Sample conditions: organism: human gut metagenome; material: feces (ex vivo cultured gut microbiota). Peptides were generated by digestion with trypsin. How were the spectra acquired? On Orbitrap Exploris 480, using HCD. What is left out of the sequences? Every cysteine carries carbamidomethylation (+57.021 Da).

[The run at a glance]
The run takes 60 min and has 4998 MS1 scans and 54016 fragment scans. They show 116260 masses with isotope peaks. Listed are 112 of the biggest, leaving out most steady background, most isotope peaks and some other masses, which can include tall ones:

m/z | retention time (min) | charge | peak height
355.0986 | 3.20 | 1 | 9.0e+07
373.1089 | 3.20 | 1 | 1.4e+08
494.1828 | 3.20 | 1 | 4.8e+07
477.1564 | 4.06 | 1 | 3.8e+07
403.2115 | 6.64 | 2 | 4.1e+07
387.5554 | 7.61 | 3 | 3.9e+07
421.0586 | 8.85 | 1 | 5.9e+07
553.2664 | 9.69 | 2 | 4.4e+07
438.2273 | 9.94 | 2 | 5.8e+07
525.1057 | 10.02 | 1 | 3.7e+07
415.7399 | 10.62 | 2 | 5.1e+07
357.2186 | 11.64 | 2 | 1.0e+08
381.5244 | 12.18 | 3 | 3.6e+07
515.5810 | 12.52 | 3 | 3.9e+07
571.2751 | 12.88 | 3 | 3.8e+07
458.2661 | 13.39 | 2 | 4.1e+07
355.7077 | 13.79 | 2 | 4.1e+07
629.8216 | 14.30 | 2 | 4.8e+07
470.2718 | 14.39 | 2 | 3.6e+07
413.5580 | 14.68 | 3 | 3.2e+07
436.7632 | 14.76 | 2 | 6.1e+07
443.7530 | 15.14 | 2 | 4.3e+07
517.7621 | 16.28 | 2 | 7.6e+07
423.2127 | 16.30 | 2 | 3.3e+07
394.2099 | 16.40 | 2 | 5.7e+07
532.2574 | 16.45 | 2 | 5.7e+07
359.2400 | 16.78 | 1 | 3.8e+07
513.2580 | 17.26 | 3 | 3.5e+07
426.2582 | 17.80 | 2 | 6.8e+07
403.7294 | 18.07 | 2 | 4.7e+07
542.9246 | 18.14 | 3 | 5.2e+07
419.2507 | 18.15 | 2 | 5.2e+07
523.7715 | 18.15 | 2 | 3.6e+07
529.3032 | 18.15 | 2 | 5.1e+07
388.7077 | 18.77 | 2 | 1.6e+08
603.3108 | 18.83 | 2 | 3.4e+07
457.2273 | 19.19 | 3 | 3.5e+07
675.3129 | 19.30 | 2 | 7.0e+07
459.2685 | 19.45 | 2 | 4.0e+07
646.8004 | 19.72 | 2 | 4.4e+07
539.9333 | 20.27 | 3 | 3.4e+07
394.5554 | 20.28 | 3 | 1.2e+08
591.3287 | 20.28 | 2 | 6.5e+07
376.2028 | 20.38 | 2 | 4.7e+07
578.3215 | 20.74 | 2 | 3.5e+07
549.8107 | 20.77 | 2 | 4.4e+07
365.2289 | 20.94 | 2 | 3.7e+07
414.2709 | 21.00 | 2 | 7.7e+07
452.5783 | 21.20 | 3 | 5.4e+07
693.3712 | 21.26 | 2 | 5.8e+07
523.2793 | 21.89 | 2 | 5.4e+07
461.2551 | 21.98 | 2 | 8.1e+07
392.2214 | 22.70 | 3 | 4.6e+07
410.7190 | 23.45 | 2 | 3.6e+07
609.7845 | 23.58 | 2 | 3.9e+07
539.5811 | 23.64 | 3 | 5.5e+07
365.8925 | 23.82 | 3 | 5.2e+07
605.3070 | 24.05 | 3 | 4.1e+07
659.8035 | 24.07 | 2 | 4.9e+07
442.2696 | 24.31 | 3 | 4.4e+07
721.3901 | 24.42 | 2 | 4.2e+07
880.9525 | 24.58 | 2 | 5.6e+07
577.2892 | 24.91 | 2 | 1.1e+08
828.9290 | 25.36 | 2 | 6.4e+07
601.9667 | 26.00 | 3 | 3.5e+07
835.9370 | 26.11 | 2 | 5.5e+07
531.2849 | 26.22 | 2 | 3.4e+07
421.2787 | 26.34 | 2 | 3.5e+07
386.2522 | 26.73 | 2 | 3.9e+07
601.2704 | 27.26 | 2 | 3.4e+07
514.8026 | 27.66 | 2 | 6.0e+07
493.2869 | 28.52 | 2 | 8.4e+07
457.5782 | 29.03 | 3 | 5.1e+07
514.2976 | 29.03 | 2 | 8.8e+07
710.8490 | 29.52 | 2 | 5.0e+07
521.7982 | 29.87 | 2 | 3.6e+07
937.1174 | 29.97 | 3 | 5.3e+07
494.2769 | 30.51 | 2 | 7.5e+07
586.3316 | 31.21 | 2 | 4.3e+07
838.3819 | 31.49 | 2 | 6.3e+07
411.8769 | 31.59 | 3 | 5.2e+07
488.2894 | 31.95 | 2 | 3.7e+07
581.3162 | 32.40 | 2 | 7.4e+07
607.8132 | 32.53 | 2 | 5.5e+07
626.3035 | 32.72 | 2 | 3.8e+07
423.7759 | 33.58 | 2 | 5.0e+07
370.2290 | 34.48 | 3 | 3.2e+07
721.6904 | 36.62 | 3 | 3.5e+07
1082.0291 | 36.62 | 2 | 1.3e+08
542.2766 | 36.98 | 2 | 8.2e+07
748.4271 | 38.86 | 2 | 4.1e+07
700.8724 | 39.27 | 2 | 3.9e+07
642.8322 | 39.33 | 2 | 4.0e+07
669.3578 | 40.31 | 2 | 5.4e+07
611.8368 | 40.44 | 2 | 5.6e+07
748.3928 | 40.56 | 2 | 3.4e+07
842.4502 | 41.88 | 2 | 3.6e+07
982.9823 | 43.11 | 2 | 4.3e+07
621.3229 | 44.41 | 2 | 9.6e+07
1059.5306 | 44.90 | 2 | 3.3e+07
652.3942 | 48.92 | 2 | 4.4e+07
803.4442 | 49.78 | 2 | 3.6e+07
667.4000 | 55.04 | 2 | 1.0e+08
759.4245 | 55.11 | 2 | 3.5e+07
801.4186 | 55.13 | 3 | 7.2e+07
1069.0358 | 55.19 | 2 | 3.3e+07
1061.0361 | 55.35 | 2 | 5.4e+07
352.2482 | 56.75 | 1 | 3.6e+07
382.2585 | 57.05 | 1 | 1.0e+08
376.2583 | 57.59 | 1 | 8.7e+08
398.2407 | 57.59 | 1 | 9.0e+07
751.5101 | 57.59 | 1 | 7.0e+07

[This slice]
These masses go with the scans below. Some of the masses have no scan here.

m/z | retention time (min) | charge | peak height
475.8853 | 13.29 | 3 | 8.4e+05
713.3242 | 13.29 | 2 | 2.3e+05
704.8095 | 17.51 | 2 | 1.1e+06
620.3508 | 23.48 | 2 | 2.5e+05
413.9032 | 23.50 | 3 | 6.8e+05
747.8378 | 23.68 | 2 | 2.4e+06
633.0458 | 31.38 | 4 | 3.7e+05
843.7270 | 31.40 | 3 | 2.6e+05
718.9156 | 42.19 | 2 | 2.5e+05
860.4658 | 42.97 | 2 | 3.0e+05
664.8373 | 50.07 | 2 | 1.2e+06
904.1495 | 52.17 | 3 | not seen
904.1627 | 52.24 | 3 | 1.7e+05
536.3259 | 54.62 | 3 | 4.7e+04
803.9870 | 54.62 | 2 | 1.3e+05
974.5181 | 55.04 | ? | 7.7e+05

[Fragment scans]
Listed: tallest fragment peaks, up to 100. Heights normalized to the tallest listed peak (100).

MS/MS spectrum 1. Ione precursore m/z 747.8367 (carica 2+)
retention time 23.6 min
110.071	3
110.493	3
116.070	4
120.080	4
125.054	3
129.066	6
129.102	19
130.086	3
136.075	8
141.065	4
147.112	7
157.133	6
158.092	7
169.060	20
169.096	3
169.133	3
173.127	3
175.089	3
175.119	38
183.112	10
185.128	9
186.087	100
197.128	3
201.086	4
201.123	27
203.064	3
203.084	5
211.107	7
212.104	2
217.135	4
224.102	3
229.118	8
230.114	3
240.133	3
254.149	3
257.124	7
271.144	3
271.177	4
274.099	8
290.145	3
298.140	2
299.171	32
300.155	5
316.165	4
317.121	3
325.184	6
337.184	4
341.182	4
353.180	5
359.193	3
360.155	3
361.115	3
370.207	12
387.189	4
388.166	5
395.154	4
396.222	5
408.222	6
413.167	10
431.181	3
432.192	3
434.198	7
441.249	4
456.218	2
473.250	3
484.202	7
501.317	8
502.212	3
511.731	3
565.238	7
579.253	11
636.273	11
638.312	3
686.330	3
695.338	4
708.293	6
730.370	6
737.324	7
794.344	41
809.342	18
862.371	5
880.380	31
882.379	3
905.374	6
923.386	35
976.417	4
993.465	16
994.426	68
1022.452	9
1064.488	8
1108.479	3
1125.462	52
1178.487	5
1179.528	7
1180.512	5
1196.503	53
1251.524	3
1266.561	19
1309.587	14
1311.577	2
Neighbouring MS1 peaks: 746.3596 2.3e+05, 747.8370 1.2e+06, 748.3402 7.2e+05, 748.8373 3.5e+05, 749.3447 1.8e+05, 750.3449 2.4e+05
Candidates:
* EVSDALATEGTMDR - 99%
Fragment ions:
- 158.092: y(1)-NH3+
- 175.119: y(1)+
- 201.123: a(2)+
- 211.107: b(2)-H2O+
- 229.118: b(2)+
- 290.145: y(2)+
- 298.140: b(3)-H2O+
- 300.155: int. DAL
- 387.189: int. SDAL
- 413.167: b(4)-H2O+
- 431.181: b(4)+
- 484.202: b(5)-H2O+
- 502.212: b(5)+
- 579.253: y(5)+
- 686.330: b(7)+
- 708.293: y(6)+
- 809.342: y(7)+
- 862.371: y(8)-H2O+
- 880.380: y(8)+
- 993.465: y(9)+
- 1179.528: y(11)+
- 1266.561: y(12)+

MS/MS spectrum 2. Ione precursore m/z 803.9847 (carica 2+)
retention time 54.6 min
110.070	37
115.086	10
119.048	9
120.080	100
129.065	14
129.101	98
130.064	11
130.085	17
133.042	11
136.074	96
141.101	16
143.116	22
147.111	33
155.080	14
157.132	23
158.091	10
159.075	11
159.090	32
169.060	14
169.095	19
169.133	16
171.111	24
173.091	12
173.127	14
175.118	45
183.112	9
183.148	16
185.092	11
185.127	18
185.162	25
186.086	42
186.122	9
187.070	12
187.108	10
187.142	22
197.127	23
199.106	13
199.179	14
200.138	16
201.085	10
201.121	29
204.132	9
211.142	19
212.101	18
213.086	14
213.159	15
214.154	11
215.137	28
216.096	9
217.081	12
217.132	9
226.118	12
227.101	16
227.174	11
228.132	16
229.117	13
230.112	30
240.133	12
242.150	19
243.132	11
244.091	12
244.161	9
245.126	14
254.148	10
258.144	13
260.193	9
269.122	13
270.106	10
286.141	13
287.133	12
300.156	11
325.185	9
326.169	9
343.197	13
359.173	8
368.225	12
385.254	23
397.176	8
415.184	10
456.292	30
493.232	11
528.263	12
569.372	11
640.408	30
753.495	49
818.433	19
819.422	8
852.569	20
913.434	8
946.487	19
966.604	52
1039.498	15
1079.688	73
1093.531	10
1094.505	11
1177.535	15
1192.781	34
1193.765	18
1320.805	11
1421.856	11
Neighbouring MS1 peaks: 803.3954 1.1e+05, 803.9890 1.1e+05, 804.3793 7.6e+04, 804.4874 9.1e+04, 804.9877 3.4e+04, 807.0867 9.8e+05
Candidates:
* GQTQILNVLALAPLR - 99%
Fragment ions:
- 158.091: a(2)+
- 169.060: b(2)-NH3+
- 175.118: y(1)+
- 186.086: b(2)+
- 269.122: b(3)-H2O+
- 270.106: b(3)-NH3+
- 287.133: b(3)+
- 325.185: int. TQI-H2O
- 343.197: int. TQI
- 368.225: y(3)-NH3+
- 385.254: y(3)+
- 397.176: b(4)-H2O+
- 415.184: b(4)+
- 456.292: y(4)+
- 569.372: y(5)+
- 640.408: y(6)+
- 753.495: y(7)+
- 852.569: y(8)+
- 966.604: y(9)+
- 1079.688: y(10)+
- 1192.781: y(11)+
- 1320.805: y(12)+
- 1421.856: y(13)+

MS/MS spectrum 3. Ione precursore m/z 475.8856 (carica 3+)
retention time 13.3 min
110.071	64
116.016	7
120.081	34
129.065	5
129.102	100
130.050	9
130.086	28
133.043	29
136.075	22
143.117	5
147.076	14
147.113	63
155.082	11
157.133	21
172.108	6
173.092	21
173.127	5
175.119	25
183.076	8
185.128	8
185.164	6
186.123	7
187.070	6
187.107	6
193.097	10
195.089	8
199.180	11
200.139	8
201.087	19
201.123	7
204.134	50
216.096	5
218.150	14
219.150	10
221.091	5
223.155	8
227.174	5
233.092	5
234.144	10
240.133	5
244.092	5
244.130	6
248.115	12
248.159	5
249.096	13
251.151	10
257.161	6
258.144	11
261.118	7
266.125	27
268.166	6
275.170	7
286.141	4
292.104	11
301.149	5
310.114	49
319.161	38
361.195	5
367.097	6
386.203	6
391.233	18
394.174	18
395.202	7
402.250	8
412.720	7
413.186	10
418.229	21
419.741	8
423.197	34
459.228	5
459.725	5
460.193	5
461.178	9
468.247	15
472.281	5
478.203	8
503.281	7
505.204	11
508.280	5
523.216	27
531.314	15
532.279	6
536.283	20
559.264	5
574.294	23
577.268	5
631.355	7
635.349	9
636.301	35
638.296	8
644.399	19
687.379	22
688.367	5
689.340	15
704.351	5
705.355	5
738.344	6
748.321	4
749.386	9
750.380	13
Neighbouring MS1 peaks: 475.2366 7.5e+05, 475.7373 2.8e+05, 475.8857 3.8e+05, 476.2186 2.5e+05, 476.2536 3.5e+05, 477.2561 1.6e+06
Candidates:
* QHPDVCGEVEQK - 99%
Fragment ions:
- 110.071: immonium H
- 129.102: y(1)-H2O+
- 130.086: y(1)-NH3+
- 133.043: immonium C(cam)
- 147.113: y(1)+
- 248.115: b(2)-H2O+
- 249.096: b(2)-NH3+
- 257.161: y(2)-H2O+
- 258.144: y(2)-NH3+
- 266.125: b(2)+
- 275.170: y(2)+
- 286.141: int. GEV
- 386.203: y(3)-H2O+
- 460.193: b(4)-H2O+
- 461.178: b(4)-NH3+
- 478.203: b(4)+
- 503.281: y(4)+
- 559.264: b(5)-H2O+
- 577.268: b(5)+
- 689.340: y(6)+

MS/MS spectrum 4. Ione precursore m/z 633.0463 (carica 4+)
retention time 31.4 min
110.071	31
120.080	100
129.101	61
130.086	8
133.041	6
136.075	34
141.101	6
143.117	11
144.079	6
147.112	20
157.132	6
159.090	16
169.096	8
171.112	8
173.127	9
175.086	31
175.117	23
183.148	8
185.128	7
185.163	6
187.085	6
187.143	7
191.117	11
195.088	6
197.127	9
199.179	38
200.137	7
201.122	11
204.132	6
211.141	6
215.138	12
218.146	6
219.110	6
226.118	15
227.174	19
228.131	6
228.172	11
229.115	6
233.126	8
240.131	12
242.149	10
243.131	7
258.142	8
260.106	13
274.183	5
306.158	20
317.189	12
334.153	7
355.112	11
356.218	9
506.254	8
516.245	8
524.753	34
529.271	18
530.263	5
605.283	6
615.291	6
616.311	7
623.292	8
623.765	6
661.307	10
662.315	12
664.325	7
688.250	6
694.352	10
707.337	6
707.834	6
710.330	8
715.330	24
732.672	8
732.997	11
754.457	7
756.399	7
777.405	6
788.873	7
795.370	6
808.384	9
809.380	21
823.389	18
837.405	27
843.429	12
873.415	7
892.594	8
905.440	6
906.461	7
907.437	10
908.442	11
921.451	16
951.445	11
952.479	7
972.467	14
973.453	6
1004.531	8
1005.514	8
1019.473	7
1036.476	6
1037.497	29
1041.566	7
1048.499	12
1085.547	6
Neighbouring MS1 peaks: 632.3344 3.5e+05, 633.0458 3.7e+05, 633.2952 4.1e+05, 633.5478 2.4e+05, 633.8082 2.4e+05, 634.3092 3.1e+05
Candidates:
* FWCGHPAPYAEQLEKGEPDAAR - 99%
Fragment ions:
- 110.071: immonium H
- 120.080: immonium F
- 133.041: immonium C(cam)
- 136.075: immonium Y
- 159.090: immonium W
- 175.117: y(1)+
- 306.158: a(2)+
- 317.189: y(3)+
- 334.153: b(2)+
- 529.271: y(5)+
- 688.250: b(5)+
- 707.337: y(13)++
- 707.834: y(13)++ isotope
- 715.330: y(7)+
- 732.672: y(20)+++
- 788.873: y(14)++
- 837.405: y(15)++
- 843.429: y(8)+
- 921.451: y(17)++
- 972.467: y(9)+
- 1085.547: y(10)+

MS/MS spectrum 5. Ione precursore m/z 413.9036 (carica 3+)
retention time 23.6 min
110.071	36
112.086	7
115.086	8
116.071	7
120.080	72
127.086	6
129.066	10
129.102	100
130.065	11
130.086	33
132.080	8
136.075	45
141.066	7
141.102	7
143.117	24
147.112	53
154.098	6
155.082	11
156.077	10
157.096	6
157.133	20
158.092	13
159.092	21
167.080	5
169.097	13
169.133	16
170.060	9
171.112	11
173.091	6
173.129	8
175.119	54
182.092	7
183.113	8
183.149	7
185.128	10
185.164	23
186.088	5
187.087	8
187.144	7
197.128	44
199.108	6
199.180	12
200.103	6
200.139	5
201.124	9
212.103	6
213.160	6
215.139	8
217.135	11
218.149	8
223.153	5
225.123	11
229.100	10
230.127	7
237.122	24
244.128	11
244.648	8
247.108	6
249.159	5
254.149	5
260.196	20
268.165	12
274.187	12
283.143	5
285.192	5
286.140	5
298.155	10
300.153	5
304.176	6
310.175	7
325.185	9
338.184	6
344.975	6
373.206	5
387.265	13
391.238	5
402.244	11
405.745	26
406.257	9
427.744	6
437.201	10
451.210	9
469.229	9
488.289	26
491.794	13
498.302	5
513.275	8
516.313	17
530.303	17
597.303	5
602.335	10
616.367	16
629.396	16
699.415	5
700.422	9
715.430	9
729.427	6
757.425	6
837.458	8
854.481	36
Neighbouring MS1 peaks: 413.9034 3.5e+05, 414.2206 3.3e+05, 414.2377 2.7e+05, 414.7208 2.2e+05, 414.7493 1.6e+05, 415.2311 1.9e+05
Candidates:
* AWKPNIQQVR - 99%
Fragment ions:
- 112.086: immonium R-NH3
- 158.092: y(1)-NH3+
- 159.092: immonium W
- 175.119: y(1)+
- 230.127: a(2)+
- 274.187: y(2)+
- 402.244: y(3)+
- 427.744: y(7)++
- 491.794: y(8)++
- 513.275: y(4)-NH3+
- 530.303: y(4)+
- 597.303: b(5)+
- 757.425: y(6)+
- 837.458: y(7)-NH3+
- 854.481: y(7)+

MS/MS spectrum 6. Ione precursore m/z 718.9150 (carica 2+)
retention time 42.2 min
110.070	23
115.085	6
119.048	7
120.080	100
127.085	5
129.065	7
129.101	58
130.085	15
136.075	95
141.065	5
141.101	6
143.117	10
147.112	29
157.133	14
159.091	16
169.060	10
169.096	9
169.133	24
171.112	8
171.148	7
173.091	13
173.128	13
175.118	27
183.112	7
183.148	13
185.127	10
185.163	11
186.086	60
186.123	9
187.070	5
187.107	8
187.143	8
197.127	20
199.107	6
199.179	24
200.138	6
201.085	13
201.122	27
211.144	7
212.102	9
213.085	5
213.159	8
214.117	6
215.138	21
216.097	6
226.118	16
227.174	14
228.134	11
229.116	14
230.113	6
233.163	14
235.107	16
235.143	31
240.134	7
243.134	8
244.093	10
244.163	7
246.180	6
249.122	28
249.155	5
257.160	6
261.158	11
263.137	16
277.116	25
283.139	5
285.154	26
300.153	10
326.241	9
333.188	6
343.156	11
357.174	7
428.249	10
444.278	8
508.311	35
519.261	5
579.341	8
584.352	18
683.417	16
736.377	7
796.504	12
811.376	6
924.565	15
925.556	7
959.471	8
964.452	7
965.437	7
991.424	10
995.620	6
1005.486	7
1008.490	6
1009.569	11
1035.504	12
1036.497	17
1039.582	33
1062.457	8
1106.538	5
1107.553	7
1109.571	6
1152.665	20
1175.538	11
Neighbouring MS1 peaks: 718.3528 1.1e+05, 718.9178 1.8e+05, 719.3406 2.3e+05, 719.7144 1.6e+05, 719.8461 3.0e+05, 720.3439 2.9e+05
Candidates:
* ANVLDQIVRPQLA - 99%
Fragment ions:
- 169.060: b(2)-NH3+
- 185.127: y(2)-H2O+
- 186.086: b(2)+
- 257.160: a(3)+
- 285.154: b(3)+
- 428.249: y(4)+
- 584.352: y(5)+
- 683.417: y(6)+
- 796.504: y(7)+
- 924.565: y(8)+
- 1009.569: b(9)+
- 1039.582: y(9)+
- 1152.665: y(10)+

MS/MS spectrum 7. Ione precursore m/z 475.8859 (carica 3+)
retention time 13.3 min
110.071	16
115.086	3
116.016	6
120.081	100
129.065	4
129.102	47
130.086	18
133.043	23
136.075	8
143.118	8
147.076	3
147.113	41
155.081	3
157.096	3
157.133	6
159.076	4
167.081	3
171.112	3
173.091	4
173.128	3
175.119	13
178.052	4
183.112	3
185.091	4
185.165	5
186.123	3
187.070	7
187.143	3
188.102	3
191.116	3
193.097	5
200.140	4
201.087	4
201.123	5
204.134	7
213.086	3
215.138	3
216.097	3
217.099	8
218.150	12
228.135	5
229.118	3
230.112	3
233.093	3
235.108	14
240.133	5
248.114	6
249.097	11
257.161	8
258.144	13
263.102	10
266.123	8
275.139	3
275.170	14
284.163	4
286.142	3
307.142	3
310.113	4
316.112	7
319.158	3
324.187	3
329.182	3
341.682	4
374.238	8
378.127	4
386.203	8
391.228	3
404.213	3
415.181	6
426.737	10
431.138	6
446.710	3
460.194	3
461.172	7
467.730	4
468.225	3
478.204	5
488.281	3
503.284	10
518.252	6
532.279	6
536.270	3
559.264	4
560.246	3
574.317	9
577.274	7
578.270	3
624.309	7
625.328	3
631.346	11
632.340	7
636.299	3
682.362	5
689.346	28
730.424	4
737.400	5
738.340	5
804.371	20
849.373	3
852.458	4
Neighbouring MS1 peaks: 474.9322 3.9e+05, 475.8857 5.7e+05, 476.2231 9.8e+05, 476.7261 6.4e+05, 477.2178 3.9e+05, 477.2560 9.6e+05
Same precursor as scan 3 and at about the same time. Shared peaks include scan 3's b(2)+, b(4)+, b(5)+, y(1)+, y(2)+, y(4)+ and y(6)+.
Candidates:
* QHPDVCGEVEQK - 99%
Fragment ions:
- 110.071: immonium H
- 129.102: y(1)-H2O+
- 130.086: y(1)-NH3+
- 133.043: immonium C(cam)
- 147.113: y(1)+
- 248.114: b(2)-H2O+
- 249.097: b(2)-NH3+
- 257.161: y(2)-H2O+
- 258.144: y(2)-NH3+
- 266.123: b(2)+
- 275.170: y(2)+
- 286.142: int. GEV
- 386.203: y(3)-H2O+
- 404.213: y(3)+
- 415.181: int. GEVE
- 460.194: b(4)-H2O+
- 461.172: b(4)-NH3+
- 478.204: b(4)+
- 503.284: y(4)+
- 559.264: b(5)-H2O+
- 560.246: b(5)-NH3+
- 577.274: b(5)+
- 689.346: y(6)+
- 849.373: y(7)+
Likely interfering peptide: FDDAEVQK, 2+, precursor 476.22. Ions: b(2)+ 263.102, y(3)+ 374.238, b(3)+ 378.127, y(5)+ 574.317, y(7)+ 804.371

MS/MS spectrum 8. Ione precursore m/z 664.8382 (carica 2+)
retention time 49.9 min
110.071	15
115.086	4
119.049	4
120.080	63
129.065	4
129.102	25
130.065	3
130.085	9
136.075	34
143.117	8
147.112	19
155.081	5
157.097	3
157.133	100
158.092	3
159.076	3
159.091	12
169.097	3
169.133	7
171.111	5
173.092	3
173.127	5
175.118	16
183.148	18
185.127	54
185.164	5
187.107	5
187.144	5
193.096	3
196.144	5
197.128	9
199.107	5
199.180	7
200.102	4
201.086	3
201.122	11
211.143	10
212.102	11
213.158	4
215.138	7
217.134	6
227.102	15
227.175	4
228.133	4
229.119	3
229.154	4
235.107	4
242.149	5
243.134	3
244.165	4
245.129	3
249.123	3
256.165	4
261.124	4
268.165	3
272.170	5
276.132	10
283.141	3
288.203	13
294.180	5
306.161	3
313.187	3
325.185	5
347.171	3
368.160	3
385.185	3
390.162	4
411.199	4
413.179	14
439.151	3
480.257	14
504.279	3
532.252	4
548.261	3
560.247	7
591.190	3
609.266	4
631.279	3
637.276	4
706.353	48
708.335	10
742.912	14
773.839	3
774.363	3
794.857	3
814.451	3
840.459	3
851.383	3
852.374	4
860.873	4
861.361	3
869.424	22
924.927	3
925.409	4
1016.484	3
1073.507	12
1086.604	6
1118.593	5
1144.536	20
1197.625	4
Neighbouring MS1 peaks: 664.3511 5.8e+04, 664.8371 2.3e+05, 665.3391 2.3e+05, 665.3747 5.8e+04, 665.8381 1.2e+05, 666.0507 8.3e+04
Candidates:
* AIAGFYPEWFK - 99%
Fragment ions:
- 120.080: immonium F
- 129.065: int. AG
- 129.102: y(1)-H2O+
- 130.085: y(1)-NH3+
- 136.075: immonium Y
- 147.112: y(1)+
- 157.133: a(2)+
- 159.091: immonium W
- 185.127: b(2)+
- 199.107: int. PE-CO
- 227.102: int. PE
- 242.149: int. IAG
- 256.165: b(3)+
- 261.124: int. YP
- 276.132: int. AGF
- 294.180: y(2)+
- 313.187: b(4)+
- 368.160: int. GFY
- 390.162: int. YPE
- 413.179: int. PEW
- 480.257: y(3)+
- 560.247: int. PEWF
- 706.353: y(5)+
- 869.424: y(6)+
- 1016.484: y(7)+
- 1073.507: y(8)+
- 1144.536: y(9)+

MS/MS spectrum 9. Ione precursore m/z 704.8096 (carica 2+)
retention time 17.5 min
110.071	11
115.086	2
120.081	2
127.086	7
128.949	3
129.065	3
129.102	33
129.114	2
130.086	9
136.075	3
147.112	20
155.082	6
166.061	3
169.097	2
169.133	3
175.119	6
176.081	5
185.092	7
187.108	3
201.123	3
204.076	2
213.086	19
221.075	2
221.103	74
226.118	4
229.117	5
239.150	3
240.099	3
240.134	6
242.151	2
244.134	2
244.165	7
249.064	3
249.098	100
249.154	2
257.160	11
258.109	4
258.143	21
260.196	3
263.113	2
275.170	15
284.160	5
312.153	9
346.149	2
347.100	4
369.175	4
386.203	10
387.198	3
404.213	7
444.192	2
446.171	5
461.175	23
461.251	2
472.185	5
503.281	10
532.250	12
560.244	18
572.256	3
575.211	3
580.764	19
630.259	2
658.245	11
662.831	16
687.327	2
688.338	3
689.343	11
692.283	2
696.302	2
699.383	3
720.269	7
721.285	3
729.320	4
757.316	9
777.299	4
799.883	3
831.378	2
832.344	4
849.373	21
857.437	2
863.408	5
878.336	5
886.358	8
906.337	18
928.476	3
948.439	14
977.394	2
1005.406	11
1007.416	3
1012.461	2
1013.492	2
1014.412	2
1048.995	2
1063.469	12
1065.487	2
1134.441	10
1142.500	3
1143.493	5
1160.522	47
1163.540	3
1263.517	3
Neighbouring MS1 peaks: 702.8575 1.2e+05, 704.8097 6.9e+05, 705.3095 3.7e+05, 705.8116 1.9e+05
Relative to scan 3, this peptide measures about 17.03 Da lighter. Shared peaks include scan 3's y(1)+, y(2)+, y(4)+ and y(6)+. Moved by the same mass: that scan's b(2)+ to 249.098, b(4)+ to 461.175, b(5)+ to 560.244.
Candidates:
* (pyro)-QHPDVCGEVEQK - 99%
Fragment ions:
- 110.071: immonium H
- 129.102: y(1)-H2O+
- 130.086: y(1)-NH3+
- 147.112: y(1)+
- 185.092: int. PD-CO
- 201.123: int. EV-CO
- 213.086: int. PD
- 221.103: a(2)+
- 229.117: int. EV
- 240.099: int. EQ-H2O
- 249.098: b(2)+
- 257.160: y(2)-H2O+
- 258.109: int. EQ
- 258.143: y(2)-NH3+
- 275.170: y(2)+
- 312.153: int. PDV
- 346.149: b(3)+
- 347.100: int. CGE
- 386.203: y(3)-H2O+
- 404.213: y(3)+
- 446.171: int. VCGE
- 461.175: b(4)+
- 472.185: int. PDVC
- 503.281: y(4)+
- 532.250: a(5)+
- 560.244: b(5)+
- 572.256: y(10)-NH3++
- 580.764: y(10)++
- 658.245: int. PDVCGE
- 689.343: y(6)+
- 692.283: a(6)+
- 696.302: parent-NH3++
- 720.269: b(6)+
- 777.299: b(7)+
- 832.344: y(7)-NH3+
- 849.373: y(7)+
- 878.336: a(8)+
- 906.337: b(8)+
- 948.439: y(8)+
- 1005.406: b(9)+
- 1063.469: y(9)+
- 1134.441: b(10)+
- 1142.500: y(10)-H2O+
- 1143.493: y(10)-NH3+
- 1160.522: y(10)+

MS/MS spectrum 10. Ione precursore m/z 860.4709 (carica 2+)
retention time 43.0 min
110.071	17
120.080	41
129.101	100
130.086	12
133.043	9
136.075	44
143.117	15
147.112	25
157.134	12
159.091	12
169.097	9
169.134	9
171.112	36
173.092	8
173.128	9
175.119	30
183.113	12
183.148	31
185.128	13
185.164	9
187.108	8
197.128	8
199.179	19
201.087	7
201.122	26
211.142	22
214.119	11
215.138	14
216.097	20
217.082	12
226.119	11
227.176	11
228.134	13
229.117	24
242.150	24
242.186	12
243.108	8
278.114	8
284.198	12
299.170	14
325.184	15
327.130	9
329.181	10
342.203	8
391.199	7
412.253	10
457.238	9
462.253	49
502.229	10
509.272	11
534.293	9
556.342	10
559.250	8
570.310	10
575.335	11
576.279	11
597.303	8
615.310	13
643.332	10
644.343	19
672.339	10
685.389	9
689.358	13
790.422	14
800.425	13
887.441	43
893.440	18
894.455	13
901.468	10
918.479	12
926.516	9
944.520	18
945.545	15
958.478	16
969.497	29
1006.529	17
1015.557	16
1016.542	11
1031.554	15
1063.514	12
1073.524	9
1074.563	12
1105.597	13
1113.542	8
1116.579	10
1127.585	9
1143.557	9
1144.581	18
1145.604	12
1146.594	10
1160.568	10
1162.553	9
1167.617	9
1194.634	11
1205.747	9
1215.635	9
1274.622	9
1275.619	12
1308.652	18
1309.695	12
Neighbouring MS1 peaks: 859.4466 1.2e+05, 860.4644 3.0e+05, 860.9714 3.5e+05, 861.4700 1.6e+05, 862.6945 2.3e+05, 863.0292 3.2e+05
Candidates:
* IGLQNYLQSQIKVSD(me) - 85%
Fragment ions:
- 136.075: immonium Y
- 143.117: a(2)+
- 171.112: b(2)+
- 217.082: y(2)-H2O+
- 284.198: b(3)+
- 299.170: int. GLQ
- 329.181: int. LQS
- 412.253: b(4)+
- 457.238: int. LQSQ
- 462.253: y(4)+
- 509.272: b(5)-NH3+
- 575.335: y(5)+
- 672.339: b(6)-NH3+
- 685.389: y(6)-H2O+
- 689.358: b(6)+
- 790.422: y(7)+
- 901.468: y(8)-NH3+
- 918.479: y(8)+
- 1031.554: y(9)+
- 1127.585: b(10)-H2O+
- 1145.604: b(10)+
- 1194.634: y(10)+
- 1308.652: y(11)+

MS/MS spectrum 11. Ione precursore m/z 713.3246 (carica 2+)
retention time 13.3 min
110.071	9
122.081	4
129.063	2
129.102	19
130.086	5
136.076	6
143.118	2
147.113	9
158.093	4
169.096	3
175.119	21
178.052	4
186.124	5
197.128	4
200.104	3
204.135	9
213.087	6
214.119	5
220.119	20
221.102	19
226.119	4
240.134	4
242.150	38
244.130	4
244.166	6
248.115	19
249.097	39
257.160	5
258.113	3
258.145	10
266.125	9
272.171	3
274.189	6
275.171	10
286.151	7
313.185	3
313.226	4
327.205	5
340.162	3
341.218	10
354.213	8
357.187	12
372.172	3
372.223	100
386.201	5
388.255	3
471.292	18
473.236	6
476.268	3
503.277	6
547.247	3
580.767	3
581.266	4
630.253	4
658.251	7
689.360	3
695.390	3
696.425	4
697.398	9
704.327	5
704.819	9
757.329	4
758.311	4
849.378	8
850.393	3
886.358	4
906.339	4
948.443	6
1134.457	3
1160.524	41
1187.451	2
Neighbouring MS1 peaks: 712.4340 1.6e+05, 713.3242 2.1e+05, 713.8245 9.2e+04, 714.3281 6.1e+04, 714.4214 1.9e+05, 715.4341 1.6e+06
Same neutral mass as scan 3, in a different charge state and at about the same time. Shared peaks include that scan's b(2)+, y(1)+, y(2)+ and y(4)+.
Candidates:
* QHPDVCGEVEQK - 99%
Fragment ions:
- 110.071: immonium H
- 129.102: y(1)-H2O+
- 130.086: y(1)-NH3+
- 147.113: y(1)+
- 248.115: b(2)-H2O+
- 249.097: b(2)-NH3+
- 257.160: y(2)-H2O+
- 258.145: y(2)-NH3+
- 266.125: b(2)+
- 275.171: y(2)+
- 386.201: y(3)-H2O+
- 503.277: y(4)+
- 580.767: y(10)++
- 581.266: y(10)++ isotope
- 658.251: int. PDVCGE
- 704.327: parent-H2O++
- 704.819: parent-NH3++
- 849.378: y(7)+
- 906.339: b(8)-NH3+
- 948.443: y(8)+
- 1134.457: b(10)-NH3+
- 1160.524: y(10)+

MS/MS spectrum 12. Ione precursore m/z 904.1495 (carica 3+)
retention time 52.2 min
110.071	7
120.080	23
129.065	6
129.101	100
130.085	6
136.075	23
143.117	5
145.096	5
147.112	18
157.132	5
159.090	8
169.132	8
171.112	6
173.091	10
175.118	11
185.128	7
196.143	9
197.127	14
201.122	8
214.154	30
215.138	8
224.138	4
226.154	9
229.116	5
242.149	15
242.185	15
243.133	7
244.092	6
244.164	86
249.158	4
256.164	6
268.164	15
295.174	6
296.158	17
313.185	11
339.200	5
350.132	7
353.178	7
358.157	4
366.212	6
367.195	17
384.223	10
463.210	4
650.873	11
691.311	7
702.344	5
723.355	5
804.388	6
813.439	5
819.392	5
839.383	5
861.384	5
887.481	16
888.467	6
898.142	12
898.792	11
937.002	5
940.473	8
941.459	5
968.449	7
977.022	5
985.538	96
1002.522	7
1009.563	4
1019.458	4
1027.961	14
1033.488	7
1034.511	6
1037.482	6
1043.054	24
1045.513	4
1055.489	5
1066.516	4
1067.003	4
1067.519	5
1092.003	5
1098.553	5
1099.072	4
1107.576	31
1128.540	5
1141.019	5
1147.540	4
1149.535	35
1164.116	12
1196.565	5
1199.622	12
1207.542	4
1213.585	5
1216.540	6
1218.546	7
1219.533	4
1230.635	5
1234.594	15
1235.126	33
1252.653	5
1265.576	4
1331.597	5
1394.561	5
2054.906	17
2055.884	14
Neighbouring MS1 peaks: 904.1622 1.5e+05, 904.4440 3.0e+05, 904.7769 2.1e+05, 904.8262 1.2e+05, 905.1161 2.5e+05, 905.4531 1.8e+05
Candidates:
* QIAALEDPVGTVTDLAFRPSGIQVGR - 90%
Fragment ions:
- 120.080: immonium F
- 175.118: y(1)+
- 214.154: a(2)+
- 224.138: b(2)-H2O+
- 242.149: b(2)+
- 256.164: int. IAA
- 295.174: b(3)-H2O+
- 296.158: b(3)-NH3+
- 313.185: b(3)+
- 358.157: int. LED
- 366.212: b(4)-H2O+
- 367.195: b(4)-NH3+
- 384.223: b(4)+
- 650.873: y(12)++
- 887.481: y(17)++
- 898.142: parent-H2O+++
- 977.022: y(19)-NH3++
- 985.538: y(19)++
- 1043.054: y(20)++
- 1107.576: y(21)++
- 1164.116: y(22)++

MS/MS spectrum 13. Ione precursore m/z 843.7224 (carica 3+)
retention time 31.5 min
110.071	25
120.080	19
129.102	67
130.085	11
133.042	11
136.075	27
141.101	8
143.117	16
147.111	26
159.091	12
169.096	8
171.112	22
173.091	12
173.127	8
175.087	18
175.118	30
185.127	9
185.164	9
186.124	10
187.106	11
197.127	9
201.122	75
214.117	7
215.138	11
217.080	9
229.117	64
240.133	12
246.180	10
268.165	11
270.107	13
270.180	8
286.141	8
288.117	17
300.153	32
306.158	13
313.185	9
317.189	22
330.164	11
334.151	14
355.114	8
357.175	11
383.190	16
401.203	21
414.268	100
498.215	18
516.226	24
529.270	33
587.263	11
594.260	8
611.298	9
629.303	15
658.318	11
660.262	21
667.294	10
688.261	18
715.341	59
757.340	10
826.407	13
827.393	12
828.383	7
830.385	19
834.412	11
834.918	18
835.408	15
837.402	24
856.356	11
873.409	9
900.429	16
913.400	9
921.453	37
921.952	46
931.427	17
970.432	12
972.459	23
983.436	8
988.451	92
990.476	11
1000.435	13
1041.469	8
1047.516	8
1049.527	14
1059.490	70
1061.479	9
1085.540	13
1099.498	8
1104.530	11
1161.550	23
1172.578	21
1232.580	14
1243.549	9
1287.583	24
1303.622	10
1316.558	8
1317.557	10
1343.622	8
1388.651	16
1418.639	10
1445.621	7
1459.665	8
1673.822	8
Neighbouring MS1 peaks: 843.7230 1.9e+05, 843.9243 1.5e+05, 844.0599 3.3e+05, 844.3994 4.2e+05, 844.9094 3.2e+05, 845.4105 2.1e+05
Same neutral mass as scan 4, in a different charge state and at about the same time. Recurring here: that scan's y(1)+, y(3)+, y(5)+, y(7)+, y(9)+, y(10)+, y(15)++ and y(17)++.
Candidates:
* FWCGHPAPYAEQLEKGEPDAAR - 99%
Fragment ions:
- 110.071: immonium H
- 120.080: immonium F
- 133.042: immonium C(cam)
- 136.075: immonium Y
- 159.091: immonium W
- 175.118: y(1)+
- 306.158: a(2)+
- 317.189: y(3)+
- 334.151: b(2)+
- 355.114: int. CGH
- 529.270: y(5)+
- 594.260: b(10)++
- 658.318: y(6)+
- 688.261: b(5)+
- 715.341: y(7)+
- 826.407: y(8)-NH3+
- 837.402: y(15)++
- 856.356: b(7)+
- 921.453: y(17)++
- 921.952: y(17)++ isotope
- 972.459: y(9)+
- 1085.540: y(10)+
- 1316.558: b(11)+
- 1317.557: b(11)+ isotope
- 1673.822: y(15)+

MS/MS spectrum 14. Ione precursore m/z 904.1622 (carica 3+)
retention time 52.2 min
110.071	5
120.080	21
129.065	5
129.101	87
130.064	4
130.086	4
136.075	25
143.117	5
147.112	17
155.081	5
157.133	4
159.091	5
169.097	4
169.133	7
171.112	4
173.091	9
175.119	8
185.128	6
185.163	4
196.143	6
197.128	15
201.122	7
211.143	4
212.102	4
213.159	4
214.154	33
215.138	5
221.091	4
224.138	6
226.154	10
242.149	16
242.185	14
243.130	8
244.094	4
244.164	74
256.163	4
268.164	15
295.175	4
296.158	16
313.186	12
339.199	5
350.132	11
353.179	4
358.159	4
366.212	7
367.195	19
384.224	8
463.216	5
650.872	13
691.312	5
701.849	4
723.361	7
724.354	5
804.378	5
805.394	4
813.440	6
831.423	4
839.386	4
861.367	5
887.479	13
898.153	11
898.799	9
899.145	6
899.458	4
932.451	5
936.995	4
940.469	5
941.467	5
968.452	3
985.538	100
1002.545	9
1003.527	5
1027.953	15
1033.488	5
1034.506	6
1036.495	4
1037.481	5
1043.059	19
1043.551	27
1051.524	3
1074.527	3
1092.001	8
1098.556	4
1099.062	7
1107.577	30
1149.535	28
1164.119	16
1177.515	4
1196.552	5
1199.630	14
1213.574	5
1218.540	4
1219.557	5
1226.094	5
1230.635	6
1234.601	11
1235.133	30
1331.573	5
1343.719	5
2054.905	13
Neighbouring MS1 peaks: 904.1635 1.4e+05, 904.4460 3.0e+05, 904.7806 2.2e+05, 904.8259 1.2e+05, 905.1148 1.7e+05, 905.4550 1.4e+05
The same precursor as scan 12 and at about the same time. Recurring here: that scan's b(4)+, y(1)+, y(12)++, y(17)++, y(19)++, y(20)++, y(21)++ and y(22)++.
Candidates:
* QIAALEDPVGTVTDLAFRPSGIQVGR - 90%
Fragment ions:
- 120.080: immonium F
- 175.119: y(1)+
- 214.154: a(2)+
- 224.138: b(2)-H2O+
- 242.149: b(2)+
- 256.163: int. IAA
- 295.175: b(3)-H2O+
- 296.158: b(3)-NH3+
- 313.186: b(3)+
- 358.159: int. LED
- 366.212: b(4)-H2O+
- 367.195: b(4)-NH3+
- 384.224: b(4)+
- 650.872: y(12)++
- 723.361: b(7)-H2O+
- 724.354: b(7)-NH3+
- 887.479: y(17)++
- 898.153: parent-H2O+++
- 985.538: y(19)++
- 1043.059: y(20)++
- 1098.556: y(21)-H2O++
- 1099.062: y(21)-NH3++
- 1107.577: y(21)++
- 1164.119: y(22)++
- 1199.630: y(23)++

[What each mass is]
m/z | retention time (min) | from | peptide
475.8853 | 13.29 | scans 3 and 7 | QHPDVCGEVEQK
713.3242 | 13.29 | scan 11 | QHPDVCGEVEQK
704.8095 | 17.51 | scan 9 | (pyro)-QHPDVCGEVEQK
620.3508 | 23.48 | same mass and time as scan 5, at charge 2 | AWKPNIQQVR
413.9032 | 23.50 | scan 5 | AWKPNIQQVR
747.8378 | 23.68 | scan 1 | EVSDALATEGTMDR
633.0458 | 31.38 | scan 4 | FWCGHPAPYAEQLEKGEPDAAR
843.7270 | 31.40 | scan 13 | FWCGHPAPYAEQLEKGEPDAAR
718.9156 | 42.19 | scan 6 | ANVLDQIVRPQLA
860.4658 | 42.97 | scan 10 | IGLQNYLQSQIKVSD(me)
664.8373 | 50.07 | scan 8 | AIAGFYPEWFK
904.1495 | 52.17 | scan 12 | QIAALEDPVGTVTDLAFRPSGIQVGR
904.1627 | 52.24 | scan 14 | QIAALEDPVGTVTDLAFRPSGIQVGR
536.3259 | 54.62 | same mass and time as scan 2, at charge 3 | GQTQILNVLALAPLR
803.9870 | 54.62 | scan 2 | GQTQILNVLALAPLR
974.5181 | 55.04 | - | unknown